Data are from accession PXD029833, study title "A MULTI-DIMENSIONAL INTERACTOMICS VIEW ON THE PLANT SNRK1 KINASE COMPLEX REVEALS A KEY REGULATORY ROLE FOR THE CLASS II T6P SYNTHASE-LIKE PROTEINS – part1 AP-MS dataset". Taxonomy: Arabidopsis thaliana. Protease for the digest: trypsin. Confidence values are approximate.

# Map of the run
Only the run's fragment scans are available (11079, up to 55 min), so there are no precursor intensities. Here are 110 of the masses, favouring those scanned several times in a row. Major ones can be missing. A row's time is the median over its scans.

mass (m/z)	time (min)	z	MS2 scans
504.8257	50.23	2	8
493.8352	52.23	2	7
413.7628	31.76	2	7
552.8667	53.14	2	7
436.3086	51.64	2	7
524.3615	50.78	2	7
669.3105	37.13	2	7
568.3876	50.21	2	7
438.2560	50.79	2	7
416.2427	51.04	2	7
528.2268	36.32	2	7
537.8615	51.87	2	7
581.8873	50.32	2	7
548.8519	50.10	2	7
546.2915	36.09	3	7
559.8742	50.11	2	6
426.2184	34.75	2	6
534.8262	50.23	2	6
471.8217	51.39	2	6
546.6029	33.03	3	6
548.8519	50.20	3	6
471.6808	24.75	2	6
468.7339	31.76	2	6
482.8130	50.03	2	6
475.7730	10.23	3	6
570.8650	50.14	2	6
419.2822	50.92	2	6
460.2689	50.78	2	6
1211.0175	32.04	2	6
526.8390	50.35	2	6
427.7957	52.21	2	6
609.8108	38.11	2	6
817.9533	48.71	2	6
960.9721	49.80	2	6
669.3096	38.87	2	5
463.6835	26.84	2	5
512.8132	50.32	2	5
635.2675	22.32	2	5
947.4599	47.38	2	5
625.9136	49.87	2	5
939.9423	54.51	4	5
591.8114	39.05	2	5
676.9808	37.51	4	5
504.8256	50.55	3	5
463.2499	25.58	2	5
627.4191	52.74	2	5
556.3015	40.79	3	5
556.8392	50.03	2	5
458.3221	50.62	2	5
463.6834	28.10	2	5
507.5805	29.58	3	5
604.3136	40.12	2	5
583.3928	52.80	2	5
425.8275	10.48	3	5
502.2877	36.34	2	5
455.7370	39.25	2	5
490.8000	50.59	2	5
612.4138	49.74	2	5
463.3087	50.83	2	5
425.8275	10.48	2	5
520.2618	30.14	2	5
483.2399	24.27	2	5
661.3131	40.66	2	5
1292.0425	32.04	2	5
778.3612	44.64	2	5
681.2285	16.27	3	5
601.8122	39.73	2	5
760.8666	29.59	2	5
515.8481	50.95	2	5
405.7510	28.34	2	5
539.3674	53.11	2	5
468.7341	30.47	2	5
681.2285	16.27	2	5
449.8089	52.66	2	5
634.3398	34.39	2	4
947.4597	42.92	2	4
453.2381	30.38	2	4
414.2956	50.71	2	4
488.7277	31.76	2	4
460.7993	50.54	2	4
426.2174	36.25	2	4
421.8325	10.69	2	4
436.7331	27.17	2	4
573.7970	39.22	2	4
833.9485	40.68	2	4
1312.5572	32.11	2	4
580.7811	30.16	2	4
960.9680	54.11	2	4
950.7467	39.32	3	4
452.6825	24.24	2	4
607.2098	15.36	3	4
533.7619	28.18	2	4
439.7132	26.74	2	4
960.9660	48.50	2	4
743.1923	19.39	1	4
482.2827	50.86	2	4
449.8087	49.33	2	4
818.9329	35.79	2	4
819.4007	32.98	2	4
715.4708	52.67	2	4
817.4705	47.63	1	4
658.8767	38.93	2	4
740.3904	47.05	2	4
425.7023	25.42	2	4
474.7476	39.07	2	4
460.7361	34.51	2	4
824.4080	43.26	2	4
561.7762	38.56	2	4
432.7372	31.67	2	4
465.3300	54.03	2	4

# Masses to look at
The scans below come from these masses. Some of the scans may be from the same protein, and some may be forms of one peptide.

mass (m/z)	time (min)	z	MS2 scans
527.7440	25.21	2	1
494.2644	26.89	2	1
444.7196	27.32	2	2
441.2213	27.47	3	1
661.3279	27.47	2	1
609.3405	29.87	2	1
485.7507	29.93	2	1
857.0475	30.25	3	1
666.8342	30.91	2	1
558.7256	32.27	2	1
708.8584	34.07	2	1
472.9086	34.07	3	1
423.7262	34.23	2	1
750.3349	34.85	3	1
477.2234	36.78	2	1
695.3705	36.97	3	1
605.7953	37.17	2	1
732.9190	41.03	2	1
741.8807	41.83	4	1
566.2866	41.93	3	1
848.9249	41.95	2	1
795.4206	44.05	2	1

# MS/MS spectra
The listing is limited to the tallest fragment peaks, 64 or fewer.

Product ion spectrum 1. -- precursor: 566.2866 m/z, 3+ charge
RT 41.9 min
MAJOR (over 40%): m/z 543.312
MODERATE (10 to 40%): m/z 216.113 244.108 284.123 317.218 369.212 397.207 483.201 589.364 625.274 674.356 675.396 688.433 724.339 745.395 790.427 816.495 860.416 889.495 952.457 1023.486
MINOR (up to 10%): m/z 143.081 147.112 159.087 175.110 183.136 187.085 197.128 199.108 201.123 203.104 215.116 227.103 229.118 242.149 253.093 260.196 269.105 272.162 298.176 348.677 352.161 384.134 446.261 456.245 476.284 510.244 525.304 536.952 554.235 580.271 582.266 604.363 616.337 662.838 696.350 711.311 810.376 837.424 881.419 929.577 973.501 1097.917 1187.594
What each peak is:
- 147.11: y1
- 260.20: y2
- 317.22: y3
- 446.26: y4
- 543.31: y5
- 272.16: y5^2
- 674.36: y6
- 745.40: y7
- 860.42: y8
- 973.50: y9
- 1187.59: y11
- 662.84: y12^2
- 143.08: b2
- 242.15: b3
- 510.24: b5
- 625.27: b6
- 724.34: b7
- 837.42: b8
- 952.46: b9
- 1023.49: b10
- 525.30: y5-18
- 696.35: a7
- 199.11: internal-PE-28
- 201.12: internal-LD-28
- 227.10: internal-PE
- 229.12: internal-LD
- 253.09: internal-HD
- 269.11: internal-MH
- 284.12: internal-PEG
- 352.16: internal-HDV
- 384.13: internal-MHD
- 397.21: internal-PEGI
- 483.20: internal-VMHD
Possible peptides: {"AAVMHDVLDAMPEGIK": "99%"}
Protein: Pre-mRNA-processing-splicing factor 8A (PRP8A, Q9SSD2)

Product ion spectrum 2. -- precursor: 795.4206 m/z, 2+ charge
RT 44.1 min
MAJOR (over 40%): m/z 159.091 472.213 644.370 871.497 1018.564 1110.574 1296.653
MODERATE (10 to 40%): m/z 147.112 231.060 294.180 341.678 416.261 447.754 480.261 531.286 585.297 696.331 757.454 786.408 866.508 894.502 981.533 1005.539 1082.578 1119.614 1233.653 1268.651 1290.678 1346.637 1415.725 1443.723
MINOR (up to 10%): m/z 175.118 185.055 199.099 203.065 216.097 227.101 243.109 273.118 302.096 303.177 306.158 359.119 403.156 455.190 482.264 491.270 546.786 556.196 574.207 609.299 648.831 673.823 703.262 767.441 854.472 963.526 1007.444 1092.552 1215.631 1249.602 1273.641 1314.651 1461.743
What each peak is:
- 147.11: y1
- 294.18: y2
- 480.26: y3
- 609.30: y4
- 696.33: y5
- 1005.54: y8
- 1233.65: y10
- 472.21: b4
- 585.30: b5
- 341.68: b6^2
- 894.50: b8
- 447.75: b8^2
- 981.53: b9
- 491.27: b9^2
- 1110.57: b10
- 1296.65: b11
- 648.83: b11^2
- 1443.72: b12
- 1215.63: y10-18
- 1415.73: y12-18
- 455.19: b4-17
- 963.53: b9-18
- 482.26: b9-18^2
- 546.79: b10-18^2
- 866.51: a8
- 1082.58: a10
- 1268.65: a11
- 786.41: p-18^2
- 159.09: immonium W
Possible peptides: {"RAEDIPLVSEWFK": "99%"}
Protein: Pre-mRNA-processing-splicing factor 8A (PRP8A, Q9SSD2)

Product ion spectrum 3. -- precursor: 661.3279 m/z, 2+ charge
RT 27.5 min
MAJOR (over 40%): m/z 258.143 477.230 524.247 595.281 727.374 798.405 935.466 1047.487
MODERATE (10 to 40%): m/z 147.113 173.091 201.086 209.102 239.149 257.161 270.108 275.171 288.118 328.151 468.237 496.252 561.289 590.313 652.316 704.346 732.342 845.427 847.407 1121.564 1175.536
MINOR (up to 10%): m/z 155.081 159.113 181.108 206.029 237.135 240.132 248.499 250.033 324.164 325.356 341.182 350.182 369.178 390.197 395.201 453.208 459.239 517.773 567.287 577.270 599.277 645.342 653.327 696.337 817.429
What each peak is:
- 147.11: y1
- 275.17: y2
- 390.20: y3
- 477.23: y4
- 590.31: y5
- 727.37: y6
- 798.41: y7
- 935.47: y8
- 468.24: y8^2
- 517.77: y9^2
- 1121.56: y10
- 561.29: y10^2
- 201.09: b2
- 288.12: b3
- 524.25: b5
- 595.28: b6
- 732.34: b7
- 845.43: b8
- 1047.49: b10
- 1175.54: b11
- 257.16: y2-18
- 258.14: y2-17
- 459.24: y8-18^2
- 270.11: b3-18
- 369.18: b4-18
- 577.27: b6-18
- 173.09: a2
- 496.25: a5
- 567.29: a6
- 704.35: a7
- 817.43: a8
- 652.32: p-18^2
- 181.11: internal-HA-28
- 209.10: internal-HA
- 237.14: internal-VH
- 324.16: internal-SVH
- 395.20: internal-SVHA
- 453.21: internal-ESVH
Possible peptides: {"AESVHAHISDQK": "99%"}
Protein: GYF domain-containing protein (C24_LOCUS2709, A0A5S9W2N9)

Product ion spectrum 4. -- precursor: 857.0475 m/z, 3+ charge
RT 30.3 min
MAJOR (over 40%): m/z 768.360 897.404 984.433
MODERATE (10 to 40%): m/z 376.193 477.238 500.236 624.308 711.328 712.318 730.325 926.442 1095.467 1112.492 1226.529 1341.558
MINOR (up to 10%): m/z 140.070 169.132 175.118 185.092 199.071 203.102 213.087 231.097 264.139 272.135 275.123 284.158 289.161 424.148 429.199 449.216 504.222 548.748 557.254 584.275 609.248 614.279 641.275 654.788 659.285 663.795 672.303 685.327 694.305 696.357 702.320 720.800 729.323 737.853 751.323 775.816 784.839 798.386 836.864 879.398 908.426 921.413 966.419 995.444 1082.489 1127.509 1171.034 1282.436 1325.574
What each peak is:
- 175.12: y1
- 289.16: y2
- 376.19: y3
- 477.24: y4
- 624.31: y5
- 768.36: y7
- 897.40: y8
- 984.43: y9
- 1112.49: y10
- 1226.53: y11
- 1341.56: y12
- 231.10: b2
- 659.29: b6
- 730.33: b7
- 926.44: b9
- 1127.51: b11
- 672.30: b13^2
- 729.32: b14^2
- 836.86: b16^2
- 272.14: y2-17
- 694.31: y6-17
- 751.32: y7-17
- 879.40: y8-18
- 966.42: y9-18
- 1095.47: y10-17
- 213.09: b2-18
- 504.22: b5-18
- 641.28: b6-18
- 712.32: b7-18
- 908.43: b9-18
- 1325.57: b13-18
- 663.80: b13-17^2
- 720.80: b14-17^2
- 784.84: b15-17^2
- 203.10: a2
- 275.12: internal-HH
- 284.16: internal-PVS
- 429.20: internal-PGHH
- 500.24: internal-PGHHA
- 614.28: internal-PVSNTD
Possible peptides: {"ETPGHHAPVSNTDNQSEGSFTSNR": "99%"}
Protein: Microtubule-associated protein TORTIFOLIA1 (TOR1, Q9T041)

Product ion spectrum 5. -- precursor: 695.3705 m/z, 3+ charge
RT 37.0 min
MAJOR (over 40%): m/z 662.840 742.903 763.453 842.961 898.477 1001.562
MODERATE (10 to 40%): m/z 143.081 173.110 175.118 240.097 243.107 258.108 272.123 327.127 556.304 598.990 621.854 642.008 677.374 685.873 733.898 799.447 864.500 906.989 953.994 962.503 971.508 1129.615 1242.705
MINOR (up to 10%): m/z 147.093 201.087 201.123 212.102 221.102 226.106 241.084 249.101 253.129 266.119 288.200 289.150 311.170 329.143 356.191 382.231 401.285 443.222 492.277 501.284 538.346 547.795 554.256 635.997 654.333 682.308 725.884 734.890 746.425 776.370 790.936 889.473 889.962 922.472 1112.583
What each peak is:
- 175.12: y1
- 288.20: y2
- 401.29: y3
- 538.35: y4
- 763.45: y6
- 382.23: y6^2
- 864.50: y7
- 1001.56: y8
- 501.28: y8^2
- 1129.62: y9
- 1242.71: y10
- 621.85: y10^2
- 742.90: y12^2
- 799.45: y13^2
- 842.96: y14^2
- 906.99: y15^2
- 971.51: y16^2
- 143.08: b2
- 272.12: b3
- 746.43: y6-17
- 492.28: y8-18^2
- 1112.58: y9-17
- 556.30: y9-18^2
- 677.37: y11-17^2
- 733.90: y12-18^2
- 790.94: y13-17^2
- 898.48: y15-17^2
- 962.50: y16-18^2
- 201.09: internal-AE
- 201.12: internal-SL
- 240.10: internal-EQ-18
- 243.11: internal-NQ
- 258.11: internal-EQ
- 329.14: internal-AEQ
- 356.19: internal-LNQ
- 443.22: internal-QSLN
Possible peptides: {"AAEQSLNQLQHTPQHLIR": "99%"}
Protein: Importin beta-like SAD2 homolog (At3g59020, F4J738)

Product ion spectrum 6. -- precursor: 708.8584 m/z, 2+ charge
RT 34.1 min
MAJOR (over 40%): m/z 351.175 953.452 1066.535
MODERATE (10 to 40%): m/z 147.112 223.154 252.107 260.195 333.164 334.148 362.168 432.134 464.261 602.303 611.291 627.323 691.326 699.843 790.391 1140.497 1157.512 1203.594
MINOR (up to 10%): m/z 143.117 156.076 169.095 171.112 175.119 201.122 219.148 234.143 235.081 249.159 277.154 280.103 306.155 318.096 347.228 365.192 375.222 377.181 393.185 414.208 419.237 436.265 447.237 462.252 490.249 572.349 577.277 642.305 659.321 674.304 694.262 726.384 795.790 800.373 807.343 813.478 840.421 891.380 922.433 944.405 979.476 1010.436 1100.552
What each peak is:
- 147.11: y1
- 260.20: y2
- 375.22: y3
- 490.25: y4
- 577.28: y5
- 691.33: y6
- 790.39: y7
- 953.45: y8
- 1066.54: y9
- 1203.59: y10
- 602.30: y10^2
- 659.32: y11^2
- 351.18: b3
- 464.26: b4
- 627.32: b5
- 726.38: b6
- 1157.51: b10
- 333.16: b3-18
- 334.15: b3-17
- 447.24: b4-17
- 1140.50: b10-17
- 436.27: a4
- 699.84: p-18^2
- 249.16: internal-IY-28
- 252.11: internal-NH
- 277.15: internal-IY
- 365.19: internal-NHI
- 377.18: internal-YVN
- 414.21: internal-HIY
- 432.13: internal-NSDD
Possible peptides: {"VNHIYVNSDDIK": "99%"}
Protein: Pre-mRNA-processing-splicing factor 8A (PRP8A, Q9SSD2) (or a close relative)

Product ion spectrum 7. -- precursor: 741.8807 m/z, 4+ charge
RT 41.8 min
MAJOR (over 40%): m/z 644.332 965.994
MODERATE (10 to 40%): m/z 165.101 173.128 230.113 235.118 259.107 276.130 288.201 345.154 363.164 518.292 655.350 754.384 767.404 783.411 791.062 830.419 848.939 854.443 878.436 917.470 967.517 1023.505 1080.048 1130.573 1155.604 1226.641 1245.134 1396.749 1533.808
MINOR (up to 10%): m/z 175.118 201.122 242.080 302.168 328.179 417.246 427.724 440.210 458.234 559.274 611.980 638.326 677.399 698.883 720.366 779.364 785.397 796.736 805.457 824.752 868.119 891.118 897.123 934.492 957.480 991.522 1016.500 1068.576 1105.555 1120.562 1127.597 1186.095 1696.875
What each peak is:
- 175.12: y1
- 288.20: y2
- 417.25: y3
- 518.29: y4
- 655.35: y5
- 328.18: y5^2
- 783.41: y6
- 854.44: y7
- 427.72: y7^2
- 1068.58: y9
- 1155.60: y10
- 1226.64: y11
- 1396.75: y13
- 698.88: y13^2
- 1533.81: y14
- 767.40: y14^2
- 1696.88: y15
- 848.94: y15^2
- 917.47: y16^2
- 611.98: y16^3
- 965.99: y17^2
- 644.33: y17^3
- 1023.51: y18^2
- 1080.05: y19^2
- 720.37: y19^3
- 1130.57: y20^2
- 796.74: y21^3
- 1245.13: y22^2
- 830.42: y22^3
- 868.12: y23^3
- 897.12: y24^3
- 276.13: b2
- 363.16: b3
- 638.33: y5-17
- 957.48: y17-17^2
- 1186.10: y21-17^2
- 259.11: b2-17
- 345.15: b3-18
- 458.23: b4-18
- 1016.50: b9-18
- 173.13: internal-SL-28
- 201.12: internal-SL
- 230.11: internal-TQ
- 235.12: internal-PH
- 302.17: internal-SLT
Possible peptides: {"FQSLTQTLDPHYHGLASTIAQHTELR": "99%"}
Protein: Importin beta-like SAD2 homolog (At3g59020, F4J738)

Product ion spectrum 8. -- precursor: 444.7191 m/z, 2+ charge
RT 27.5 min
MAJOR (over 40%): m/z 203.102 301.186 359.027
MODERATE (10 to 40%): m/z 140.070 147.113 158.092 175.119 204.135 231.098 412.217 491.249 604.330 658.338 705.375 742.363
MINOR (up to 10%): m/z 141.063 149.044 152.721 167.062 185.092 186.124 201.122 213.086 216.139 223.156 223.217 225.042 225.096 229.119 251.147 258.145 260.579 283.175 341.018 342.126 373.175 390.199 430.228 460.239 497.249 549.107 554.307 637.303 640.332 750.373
What each peak is:
- 147.11: y1
- 204.14: y2
- 301.19: y3
- 430.23: y4
- 658.34: y6
- 231.10: b2
- 186.12: y2-18
- 283.18: y3-18
- 412.22: y4-18
- 640.33: y6-18
- 213.09: b2-18
- 342.13: b3-18
- 203.10: a2
- 201.12: internal-EV-28
- 229.12: internal-EV
Possible peptides: {"TEEVEPGK": "98%"}
Protein: Mal d 1-associated protein (At2g35900, Q9SJ60)

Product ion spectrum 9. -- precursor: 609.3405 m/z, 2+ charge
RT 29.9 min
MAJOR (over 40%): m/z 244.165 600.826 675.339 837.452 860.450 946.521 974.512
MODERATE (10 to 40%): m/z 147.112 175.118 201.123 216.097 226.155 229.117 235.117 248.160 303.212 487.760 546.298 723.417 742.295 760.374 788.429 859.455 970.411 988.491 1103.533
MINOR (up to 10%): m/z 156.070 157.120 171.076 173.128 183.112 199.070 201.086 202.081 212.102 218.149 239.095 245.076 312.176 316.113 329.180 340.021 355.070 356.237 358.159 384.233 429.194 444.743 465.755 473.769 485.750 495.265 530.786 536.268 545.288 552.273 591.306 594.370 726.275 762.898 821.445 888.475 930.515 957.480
What each peak is:
- 147.11: y1
- 244.17: y2
- 495.27: y4
- 384.23: b4
- 594.37: b6
- 723.42: b7
- 837.45: b8
- 974.51: b9
- 487.76: b9^2
- 226.16: y2-18
- 465.76: y8-17^2
- 957.48: b9-17
- 356.24: a4
- 946.52: a9
- 600.83: p-17^2
Possible peptides: {"RGGIPIENHPK": "98%"}
Protein: Mal d 1-associated protein (At2g35900, Q9SJ60)

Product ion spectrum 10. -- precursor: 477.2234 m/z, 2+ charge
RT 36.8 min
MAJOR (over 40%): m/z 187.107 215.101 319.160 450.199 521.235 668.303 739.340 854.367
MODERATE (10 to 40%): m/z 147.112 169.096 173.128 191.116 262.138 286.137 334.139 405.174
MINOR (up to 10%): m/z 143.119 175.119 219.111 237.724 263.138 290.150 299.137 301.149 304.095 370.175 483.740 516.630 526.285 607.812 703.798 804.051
What each peak is:
- 147.11: y1
- 262.14: y2
- 319.16: y3
- 450.20: y4
- 521.24: y5
- 668.30: y6
- 739.34: y7
- 370.18: y7^2
- 854.37: y8
- 215.10: b2
- 286.14: b3
- 301.15: y3-18
- 187.11: a2
- 191.12: internal-AF-28
- 219.11: internal-AF
- 290.15: internal-AFA
- 304.10: internal-MGD
- 334.14: internal-DAF
- 405.17: internal-DAFA
Possible peptides: {"VDAFAMGDK": "99%"}
Protein: hypothetical protein (AN1_LOCUS26742, A0A654GF01)

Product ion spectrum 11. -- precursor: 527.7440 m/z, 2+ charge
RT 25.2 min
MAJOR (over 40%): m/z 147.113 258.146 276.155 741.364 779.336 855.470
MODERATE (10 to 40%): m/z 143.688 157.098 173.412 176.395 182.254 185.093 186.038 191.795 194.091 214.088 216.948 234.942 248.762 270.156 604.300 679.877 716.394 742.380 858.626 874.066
What each peak is:
- 147.11: y1
- 276.16: y2
- 604.30: y5
- 741.36: y6
- 185.09: b2
- 779.34: b7
- 258.15: y2-18
- 157.10: a2
Possible peptides: {"SPEHVNDEK": "80%"}
Protein: Rab-GAP TBC domain-containing protein (AXX17_At3g49570, A0A178V6P5), if the peptide is right

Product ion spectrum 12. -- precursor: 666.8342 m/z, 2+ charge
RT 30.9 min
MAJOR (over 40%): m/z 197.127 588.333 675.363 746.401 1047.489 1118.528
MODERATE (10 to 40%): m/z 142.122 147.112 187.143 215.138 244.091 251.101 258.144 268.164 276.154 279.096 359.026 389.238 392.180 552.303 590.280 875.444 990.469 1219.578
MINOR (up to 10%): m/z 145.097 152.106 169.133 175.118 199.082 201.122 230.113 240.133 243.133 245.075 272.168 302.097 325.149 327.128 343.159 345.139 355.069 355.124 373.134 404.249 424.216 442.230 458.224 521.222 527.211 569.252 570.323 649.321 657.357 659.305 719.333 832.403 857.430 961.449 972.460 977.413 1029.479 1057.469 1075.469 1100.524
What each peak is:
- 147.11: y1
- 404.25: y4
- 588.33: y6
- 675.36: y7
- 746.40: y8
- 875.44: y9
- 990.47: y10
- 1047.49: y11
- 1118.53: y12
- 1219.58: y13
- 215.14: b2
- 458.22: b5
- 570.32: y6-18
- 657.36: y7-18
- 857.43: y9-18
- 972.46: y10-18
- 1029.48: y11-18
- 1100.52: y12-18
- 197.13: b2-18
- 268.16: b3-18
- 569.25: b6-18
- 187.14: a2
- 201.12: internal-TV
- 230.11: internal-TAG
- 240.13: internal-GTV-18
- 244.09: internal-AGD
- 245.08: internal-DE
- 258.14: internal-GTV
- 302.10: internal-GDE
- 343.16: internal-ASPS
- 345.14: internal-TAGD
- 373.13: internal-AGDE
- 442.23: internal-PSGTV
Possible peptides: {"LTAGDEASPSGTVK": "99%"}
Protein: Regulator of nonsense transcripts UPF2 (UPF2, F4IUX6)

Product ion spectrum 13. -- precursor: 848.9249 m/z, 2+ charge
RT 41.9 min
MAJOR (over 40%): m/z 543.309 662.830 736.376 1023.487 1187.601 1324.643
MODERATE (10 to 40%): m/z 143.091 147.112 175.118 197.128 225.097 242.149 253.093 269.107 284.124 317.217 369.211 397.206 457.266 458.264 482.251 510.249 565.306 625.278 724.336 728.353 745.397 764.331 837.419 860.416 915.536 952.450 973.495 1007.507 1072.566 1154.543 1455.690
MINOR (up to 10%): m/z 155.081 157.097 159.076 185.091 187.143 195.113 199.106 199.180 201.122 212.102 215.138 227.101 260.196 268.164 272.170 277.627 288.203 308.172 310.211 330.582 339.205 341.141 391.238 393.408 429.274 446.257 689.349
The same neutral mass as scan 1, in a different charge state and at about the same time. The peaks in common include scan 1's y3, y4, y5, y7, y8, y9, y11 and y12^2.
What each peak is:
- 147.11: y1
- 260.20: y2
- 317.22: y3
- 446.26: y4
- 543.31: y5
- 745.40: y7
- 860.42: y8
- 973.50: y9
- 1072.57: y10
- 1187.60: y11
- 1324.64: y12
- 662.83: y12^2
- 1455.69: y13
- 728.35: y13^2
- 242.15: b3
- 510.25: b5
- 625.28: b6
- 724.34: b7
- 837.42: b8
- 952.45: b9
- 1023.49: b10
- 1154.54: b11
- 482.25: a5
- 199.11: internal-PE-28
- 225.10: internal-HD-28
- 227.10: internal-PE
- 253.09: internal-HD
- 269.11: internal-MH
- 284.12: internal-PEG
- 397.21: internal-PEGI
Possible peptides: {"AAVMHDVLDAMPEGIK": "99%"}
Protein: Pre-mRNA-processing-splicing factor 8A (PRP8A, Q9SSD2)

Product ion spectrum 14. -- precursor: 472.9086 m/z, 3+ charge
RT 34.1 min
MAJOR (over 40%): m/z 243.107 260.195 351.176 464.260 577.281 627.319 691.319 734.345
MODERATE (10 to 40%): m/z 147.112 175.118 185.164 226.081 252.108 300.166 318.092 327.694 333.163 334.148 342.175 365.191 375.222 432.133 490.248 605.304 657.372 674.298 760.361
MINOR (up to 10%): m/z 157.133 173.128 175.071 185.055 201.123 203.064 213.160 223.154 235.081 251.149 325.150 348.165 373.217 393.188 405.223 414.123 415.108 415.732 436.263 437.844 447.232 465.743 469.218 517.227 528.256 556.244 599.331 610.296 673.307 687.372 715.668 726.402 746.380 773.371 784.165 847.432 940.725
Same neutral mass as scan 6, at another charge and at about the same time. Shared peaks include scan 6's b4, b5, y1, y2, y3, y4, y5 and y6.
What each peak is:
- 147.11: y1
- 260.20: y2
- 375.22: y3
- 490.25: y4
- 577.28: y5
- 691.32: y6
- 351.18: b3
- 464.26: b4
- 627.32: b5
- 673.31: y6-18
- 674.30: y6-17
- 773.37: y7-17
- 333.16: b3-18
- 334.15: b3-17
- 447.23: b4-17
- 610.30: b5-17
- 436.26: a4
- 599.33: a5
- 175.07: internal-SD-28
- 185.06: internal-SD-18
- 203.06: internal-SD
- 223.15: internal-HI-28
- 251.15: internal-HI
- 252.11: internal-NH
- 318.09: internal-SDD
- 365.19: internal-NHI
- 432.13: internal-NSDD
- 528.26: internal-NHIY
Possible peptides: {"VNHIYVNSDDIK": "99%"}
Protein: Pre-mRNA-processing-splicing factor 8A (PRP8A, Q9SSD2) (or a close relative)

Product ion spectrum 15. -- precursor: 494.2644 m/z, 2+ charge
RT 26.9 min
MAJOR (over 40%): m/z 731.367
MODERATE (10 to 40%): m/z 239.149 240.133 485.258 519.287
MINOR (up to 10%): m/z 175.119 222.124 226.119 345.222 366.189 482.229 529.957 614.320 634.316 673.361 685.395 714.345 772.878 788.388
What each peak is:
- 175.12: y1
- 345.22: y3
- 519.29: y5
- 634.32: y6
- 731.37: y7
- 366.19: y7^2
- 714.35: y7-17
- 239.15: b2-18
- 240.13: b2-17
- 226.12: b4-18^2
- 485.26: p-18^2
Possible peptides: {"QKPDSSLGR": "99%"}
Protein: GYF domain-containing protein (C24_LOCUS2709, A0A5S9W2N9)

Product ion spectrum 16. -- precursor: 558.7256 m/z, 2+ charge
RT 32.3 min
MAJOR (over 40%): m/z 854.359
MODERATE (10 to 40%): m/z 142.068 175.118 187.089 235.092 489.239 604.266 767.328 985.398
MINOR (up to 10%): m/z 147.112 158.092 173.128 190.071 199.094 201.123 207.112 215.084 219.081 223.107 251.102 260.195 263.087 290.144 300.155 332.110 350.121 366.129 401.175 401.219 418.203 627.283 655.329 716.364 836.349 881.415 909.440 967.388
What each peak is:
- 175.12: y1
- 290.14: y2
- 418.20: y3
- 489.24: y4
- 604.27: y5
- 767.33: y6
- 854.36: y7
- 985.40: y8
- 263.09: b2
- 350.12: b3
- 158.09: y1-17
- 401.18: y3-17
- 836.35: y7-18
- 967.39: y8-18
- 332.11: b3-18
- 235.09: a2
- 219.08: internal-MS
- 223.11: internal-SY-28
- 251.10: internal-SY
- 366.13: internal-SYD
Possible peptides: {"MMSYDAQDR": "99%"}
Protein: GYF domain-containing protein (C24_LOCUS2709, A0A5S9W2N9)

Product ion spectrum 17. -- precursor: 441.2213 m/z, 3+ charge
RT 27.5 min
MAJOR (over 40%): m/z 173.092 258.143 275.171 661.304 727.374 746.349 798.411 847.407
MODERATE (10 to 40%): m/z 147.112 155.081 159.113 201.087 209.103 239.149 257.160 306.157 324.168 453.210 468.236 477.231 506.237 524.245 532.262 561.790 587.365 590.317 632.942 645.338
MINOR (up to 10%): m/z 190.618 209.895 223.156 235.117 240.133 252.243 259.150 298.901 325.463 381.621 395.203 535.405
The same neutral mass as scan 3, at another charge and at about the same time. Shared peaks include that scan's b5, y1, y2, y4, y5, y6, y7 and y8^2.
What each peak is:
- 147.11: y1
- 275.17: y2
- 477.23: y4
- 590.32: y5
- 727.37: y6
- 798.41: y7
- 468.24: y8^2
- 201.09: b2
- 524.25: b5
- 257.16: y2-18
- 258.14: y2-17
- 506.24: b5-18
- 173.09: a2
- 209.10: internal-HA
- 306.16: internal-SVH-18
- 324.17: internal-SVH
- 395.20: internal-SVHA
- 453.21: internal-ESVH
Possible peptides: {"AESVHAHISDQK": "99%"}
Protein: GYF domain-containing protein (C24_LOCUS2709, A0A5S9W2N9)

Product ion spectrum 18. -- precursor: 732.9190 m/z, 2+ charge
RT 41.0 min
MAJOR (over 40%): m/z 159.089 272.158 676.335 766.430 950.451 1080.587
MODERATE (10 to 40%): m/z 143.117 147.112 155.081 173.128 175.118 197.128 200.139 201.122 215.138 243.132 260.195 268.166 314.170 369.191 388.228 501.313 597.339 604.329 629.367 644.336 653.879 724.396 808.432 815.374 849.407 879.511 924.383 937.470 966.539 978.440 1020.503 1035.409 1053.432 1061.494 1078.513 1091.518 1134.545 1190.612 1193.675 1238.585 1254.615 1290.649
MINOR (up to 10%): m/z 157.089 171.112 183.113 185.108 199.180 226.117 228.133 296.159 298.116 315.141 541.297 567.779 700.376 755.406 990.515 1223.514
What each peak is:
- 175.12: y1
- 388.23: y4
- 501.31: y5
- 629.37: y6
- 766.43: y7
- 879.51: y8
- 966.54: y9
- 1080.59: y10
- 1193.68: y11
- 597.34: y11^2
- 653.88: y12^2
- 272.16: b3
- 724.40: p-17^2
Possible peptides: {"SALINSIHQIAAAR": "99%"}
Protein: Short integuments 2, mitochondrial (SIN2, Q8L607)

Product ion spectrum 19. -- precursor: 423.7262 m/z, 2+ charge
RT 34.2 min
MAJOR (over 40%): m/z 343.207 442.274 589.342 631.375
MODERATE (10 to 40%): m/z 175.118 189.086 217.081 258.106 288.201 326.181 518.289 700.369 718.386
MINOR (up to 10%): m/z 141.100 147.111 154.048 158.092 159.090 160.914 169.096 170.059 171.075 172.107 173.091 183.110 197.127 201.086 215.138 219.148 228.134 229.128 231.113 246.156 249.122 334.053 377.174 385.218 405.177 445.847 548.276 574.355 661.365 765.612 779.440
What each peak is:
- 175.12: y1
- 246.16: y2
- 343.21: y3
- 442.27: y4
- 589.34: y5
- 718.39: y6
- 258.11: b3
- 405.18: b4
- 158.09: y1-17
- 229.13: y2-17
- 326.18: y3-17
- 700.37: y6-18
- 141.10: internal-PA-28
- 169.10: internal-PA
- 173.09: internal-AE-28
- 197.13: internal-VP
- 201.09: internal-AE
Possible peptides: {"GAEFVPAR": "99%"}
Protein: hypothetical protein (AN1_LOCUS26742, A0A654GF01)

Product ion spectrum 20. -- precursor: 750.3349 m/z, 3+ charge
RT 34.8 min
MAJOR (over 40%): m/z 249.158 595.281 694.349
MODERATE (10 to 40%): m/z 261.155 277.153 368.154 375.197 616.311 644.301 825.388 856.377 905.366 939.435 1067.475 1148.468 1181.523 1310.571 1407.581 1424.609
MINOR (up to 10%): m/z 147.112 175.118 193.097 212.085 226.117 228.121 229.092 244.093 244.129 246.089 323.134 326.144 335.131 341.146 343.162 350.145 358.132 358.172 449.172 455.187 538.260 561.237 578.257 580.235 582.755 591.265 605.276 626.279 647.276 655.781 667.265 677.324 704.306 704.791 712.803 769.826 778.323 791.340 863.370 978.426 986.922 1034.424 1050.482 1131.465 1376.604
What each peak is:
- 147.11: y1
- 261.16: y2
- 375.20: y3
- 538.26: y4
- 595.28: y5
- 694.35: y6
- 825.39: y7
- 939.44: y8
- 986.92: y17^2
- 277.15: b2
- 644.30: b5
- 856.38: b7
- 1067.48: b9
- 1181.52: b10
- 591.27: b10^2
- 655.78: b11^2
- 1424.61: b12
- 712.80: b12^2
- 778.32: b13^2
- 244.13: y2-17
- 358.17: y3-17
- 578.26: y5-17
- 677.32: y6-17
- 863.37: y15-17^2
- 582.76: b10-17^2
- 647.28: b11-17^2
- 1407.58: b12-17
- 249.16: a2
- 616.31: a5
- 229.09: internal-NN
- 244.09: internal-NE
- 246.09: internal-NM
- 326.14: internal-PNN
- 335.13: internal-GYN
- 350.15: internal-HPD
- 358.13: internal-NNE
- 368.15: internal-TEH
- 449.17: internal-GYNN
- 455.19: internal-PNNE
- 667.27: internal-PDPNNE
Possible peptides: {"YLTEHPDPNNENMVGYNNK": "99%"}
Protein: Pre-mRNA-processing-splicing factor 8A (PRP8A, Q9SSD2)

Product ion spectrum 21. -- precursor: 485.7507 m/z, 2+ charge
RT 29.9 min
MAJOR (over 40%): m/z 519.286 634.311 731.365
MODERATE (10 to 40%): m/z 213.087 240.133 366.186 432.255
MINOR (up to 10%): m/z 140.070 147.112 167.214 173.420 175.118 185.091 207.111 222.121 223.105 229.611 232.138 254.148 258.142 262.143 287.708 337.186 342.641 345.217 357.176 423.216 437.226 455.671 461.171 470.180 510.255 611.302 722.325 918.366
Relative to scan 15, this peptide measures about 17.03 Da lighter. The peaks in common include that scan's y1, y5, y6, y7 and y7^2.
What each peak is:
- 175.12: y1
- 232.14: y2
- 432.26: y4
- 519.29: y5
- 634.31: y6
- 731.37: y7
- 366.19: y7^2
- 240.13: b2
- 337.19: b3
- 222.12: b2-18
- 223.11: b2-17
- 185.09: internal-PD-28
- 213.09: internal-PD
- 258.14: internal-SLG
Possible peptides: {"(-17.03)-QKPDSSLGR": "99%"}
Protein: GYF domain-containing protein (C24_LOCUS2709, A0A5S9W2N9)

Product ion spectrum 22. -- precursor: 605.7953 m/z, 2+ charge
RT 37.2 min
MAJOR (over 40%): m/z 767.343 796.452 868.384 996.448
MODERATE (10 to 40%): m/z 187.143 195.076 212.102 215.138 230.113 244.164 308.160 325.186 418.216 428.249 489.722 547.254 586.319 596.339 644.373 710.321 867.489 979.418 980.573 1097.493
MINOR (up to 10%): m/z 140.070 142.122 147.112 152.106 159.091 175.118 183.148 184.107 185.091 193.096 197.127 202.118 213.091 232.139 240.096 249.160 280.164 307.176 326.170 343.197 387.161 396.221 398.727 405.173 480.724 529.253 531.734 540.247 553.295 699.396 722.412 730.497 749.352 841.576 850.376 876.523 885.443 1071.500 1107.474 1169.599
What each peak is:
- 175.12: y1
- 232.14: y2
- 418.22: y3
- 547.25: y4
- 710.32: y5
- 767.34: y6
- 868.38: y7
- 996.45: y8
- 1097.49: y9
- 215.14: b2
- 343.20: b3
- 529.25: y4-18
- 850.38: y7-18
- 979.42: y8-17
- 489.72: y8-18^2
- 540.25: y9-18^2
- 197.13: b2-18
- 325.19: b3-18
- 326.17: b3-17
- 187.14: a2
- 159.09: immonium W
Possible peptides: {"LTQTGYEWGR": "99%"}
Protein: Pre-mRNA-processing-splicing factor 8A (PRP8A, Q9SSD2)
Likely co-fragmented peptide: QTLAPIGTPSPK, 2+, precursor 605.34. Ions: y1 147.11, b2 230.11, y2 244.16, y4 428.25, y6 586.32, y7 699.40, y8 796.45, y9 867.49, y10 980.57

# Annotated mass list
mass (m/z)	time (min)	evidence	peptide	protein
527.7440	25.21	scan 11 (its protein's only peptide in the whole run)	SPEHVNDEK (uncertain)	Rab-GAP TBC domain-containing protein (A0A178V6P5), if the peptide is right (rests on one peptide)
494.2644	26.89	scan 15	QKPDSSLGR	GYF domain-containing protein (A0A5S9W2N9)
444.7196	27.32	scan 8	TEEVEPGK	Mal d 1-associated protein (Q9SJ60)
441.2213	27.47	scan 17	AESVHAHISDQK	GYF domain-containing protein (A0A5S9W2N9)
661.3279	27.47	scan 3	AESVHAHISDQK	GYF domain-containing protein (A0A5S9W2N9)
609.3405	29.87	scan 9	RGGIPIENHPK	Mal d 1-associated protein (Q9SJ60)
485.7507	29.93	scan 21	(-17.03)-QKPDSSLGR	GYF domain-containing protein (A0A5S9W2N9)
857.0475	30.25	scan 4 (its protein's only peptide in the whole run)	ETPGHHAPVSNTDNQSEGSFTSNR	TOR1 (rests on one peptide)
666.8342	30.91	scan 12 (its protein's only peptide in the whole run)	LTAGDEASPSGTVK	UPF2 (rests on one peptide)
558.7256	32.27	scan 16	MMSYDAQDR	GYF domain-containing protein (A0A5S9W2N9)
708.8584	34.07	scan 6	VNHIYVNSDDIK	PRP8A (or a close relative)
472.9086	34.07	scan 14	VNHIYVNSDDIK	PRP8A (or a close relative)
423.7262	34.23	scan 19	GAEFVPAR	hypothetical protein (A0A654GF01)
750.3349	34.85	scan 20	YLTEHPDPNNENMVGYNNK	PRP8A
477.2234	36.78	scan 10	VDAFAMGDK	hypothetical protein (A0A654GF01)
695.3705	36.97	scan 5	AAEQSLNQLQHTPQHLIR	At3g59020
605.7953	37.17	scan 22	LTQTGYEWGR	PRP8A
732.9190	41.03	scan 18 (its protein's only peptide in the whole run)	SALINSIHQIAAAR	SIN2 (rests on one peptide)
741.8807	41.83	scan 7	FQSLTQTLDPHYHGLASTIAQHTELR	At3g59020
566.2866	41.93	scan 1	AAVMHDVLDAMPEGIK	PRP8A
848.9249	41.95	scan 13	AAVMHDVLDAMPEGIK	PRP8A
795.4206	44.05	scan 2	RAEDIPLVSEWFK	PRP8A

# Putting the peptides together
- Scans 1, 2, 6, 13, 14, 20 and 22: 5 peptides of Pre-mRNA-processing-splicing factor 8A (PRP8A, Q9SSD2). These scans cover residues 443-455, 710-725, 1136-1154, 2111-2122 and 2254-2263 of its 2359 residues. 1 of the peptides could also come from a close relative.
- Scans 3, 15, 16, 17 and 21: 3 peptides of GYF domain-containing protein (C24_LOCUS2709, A0A5S9W2N9). These scans cover residues 285-293, 535-546 and 1305-1313 of its 1492 residues.
- Scans 5 and 7: 2 peptides of Importin beta-like SAD2 homolog (At3g59020, F4J738). These scans cover residues 24-41 and 986-1011 of its 1030 residues.
- Scans 8 and 9: 2 peptides of Mal d 1-associated protein (At2g35900, Q9SJ60). These scans cover residues 45-52 and 153-163 of its 192 residues.
- Scans 10 and 19: 2 peptides of hypothetical protein (AN1_LOCUS26742, A0A654GF01). These scans cover residues 120-128 and 1012-1019 of its 1270 residues.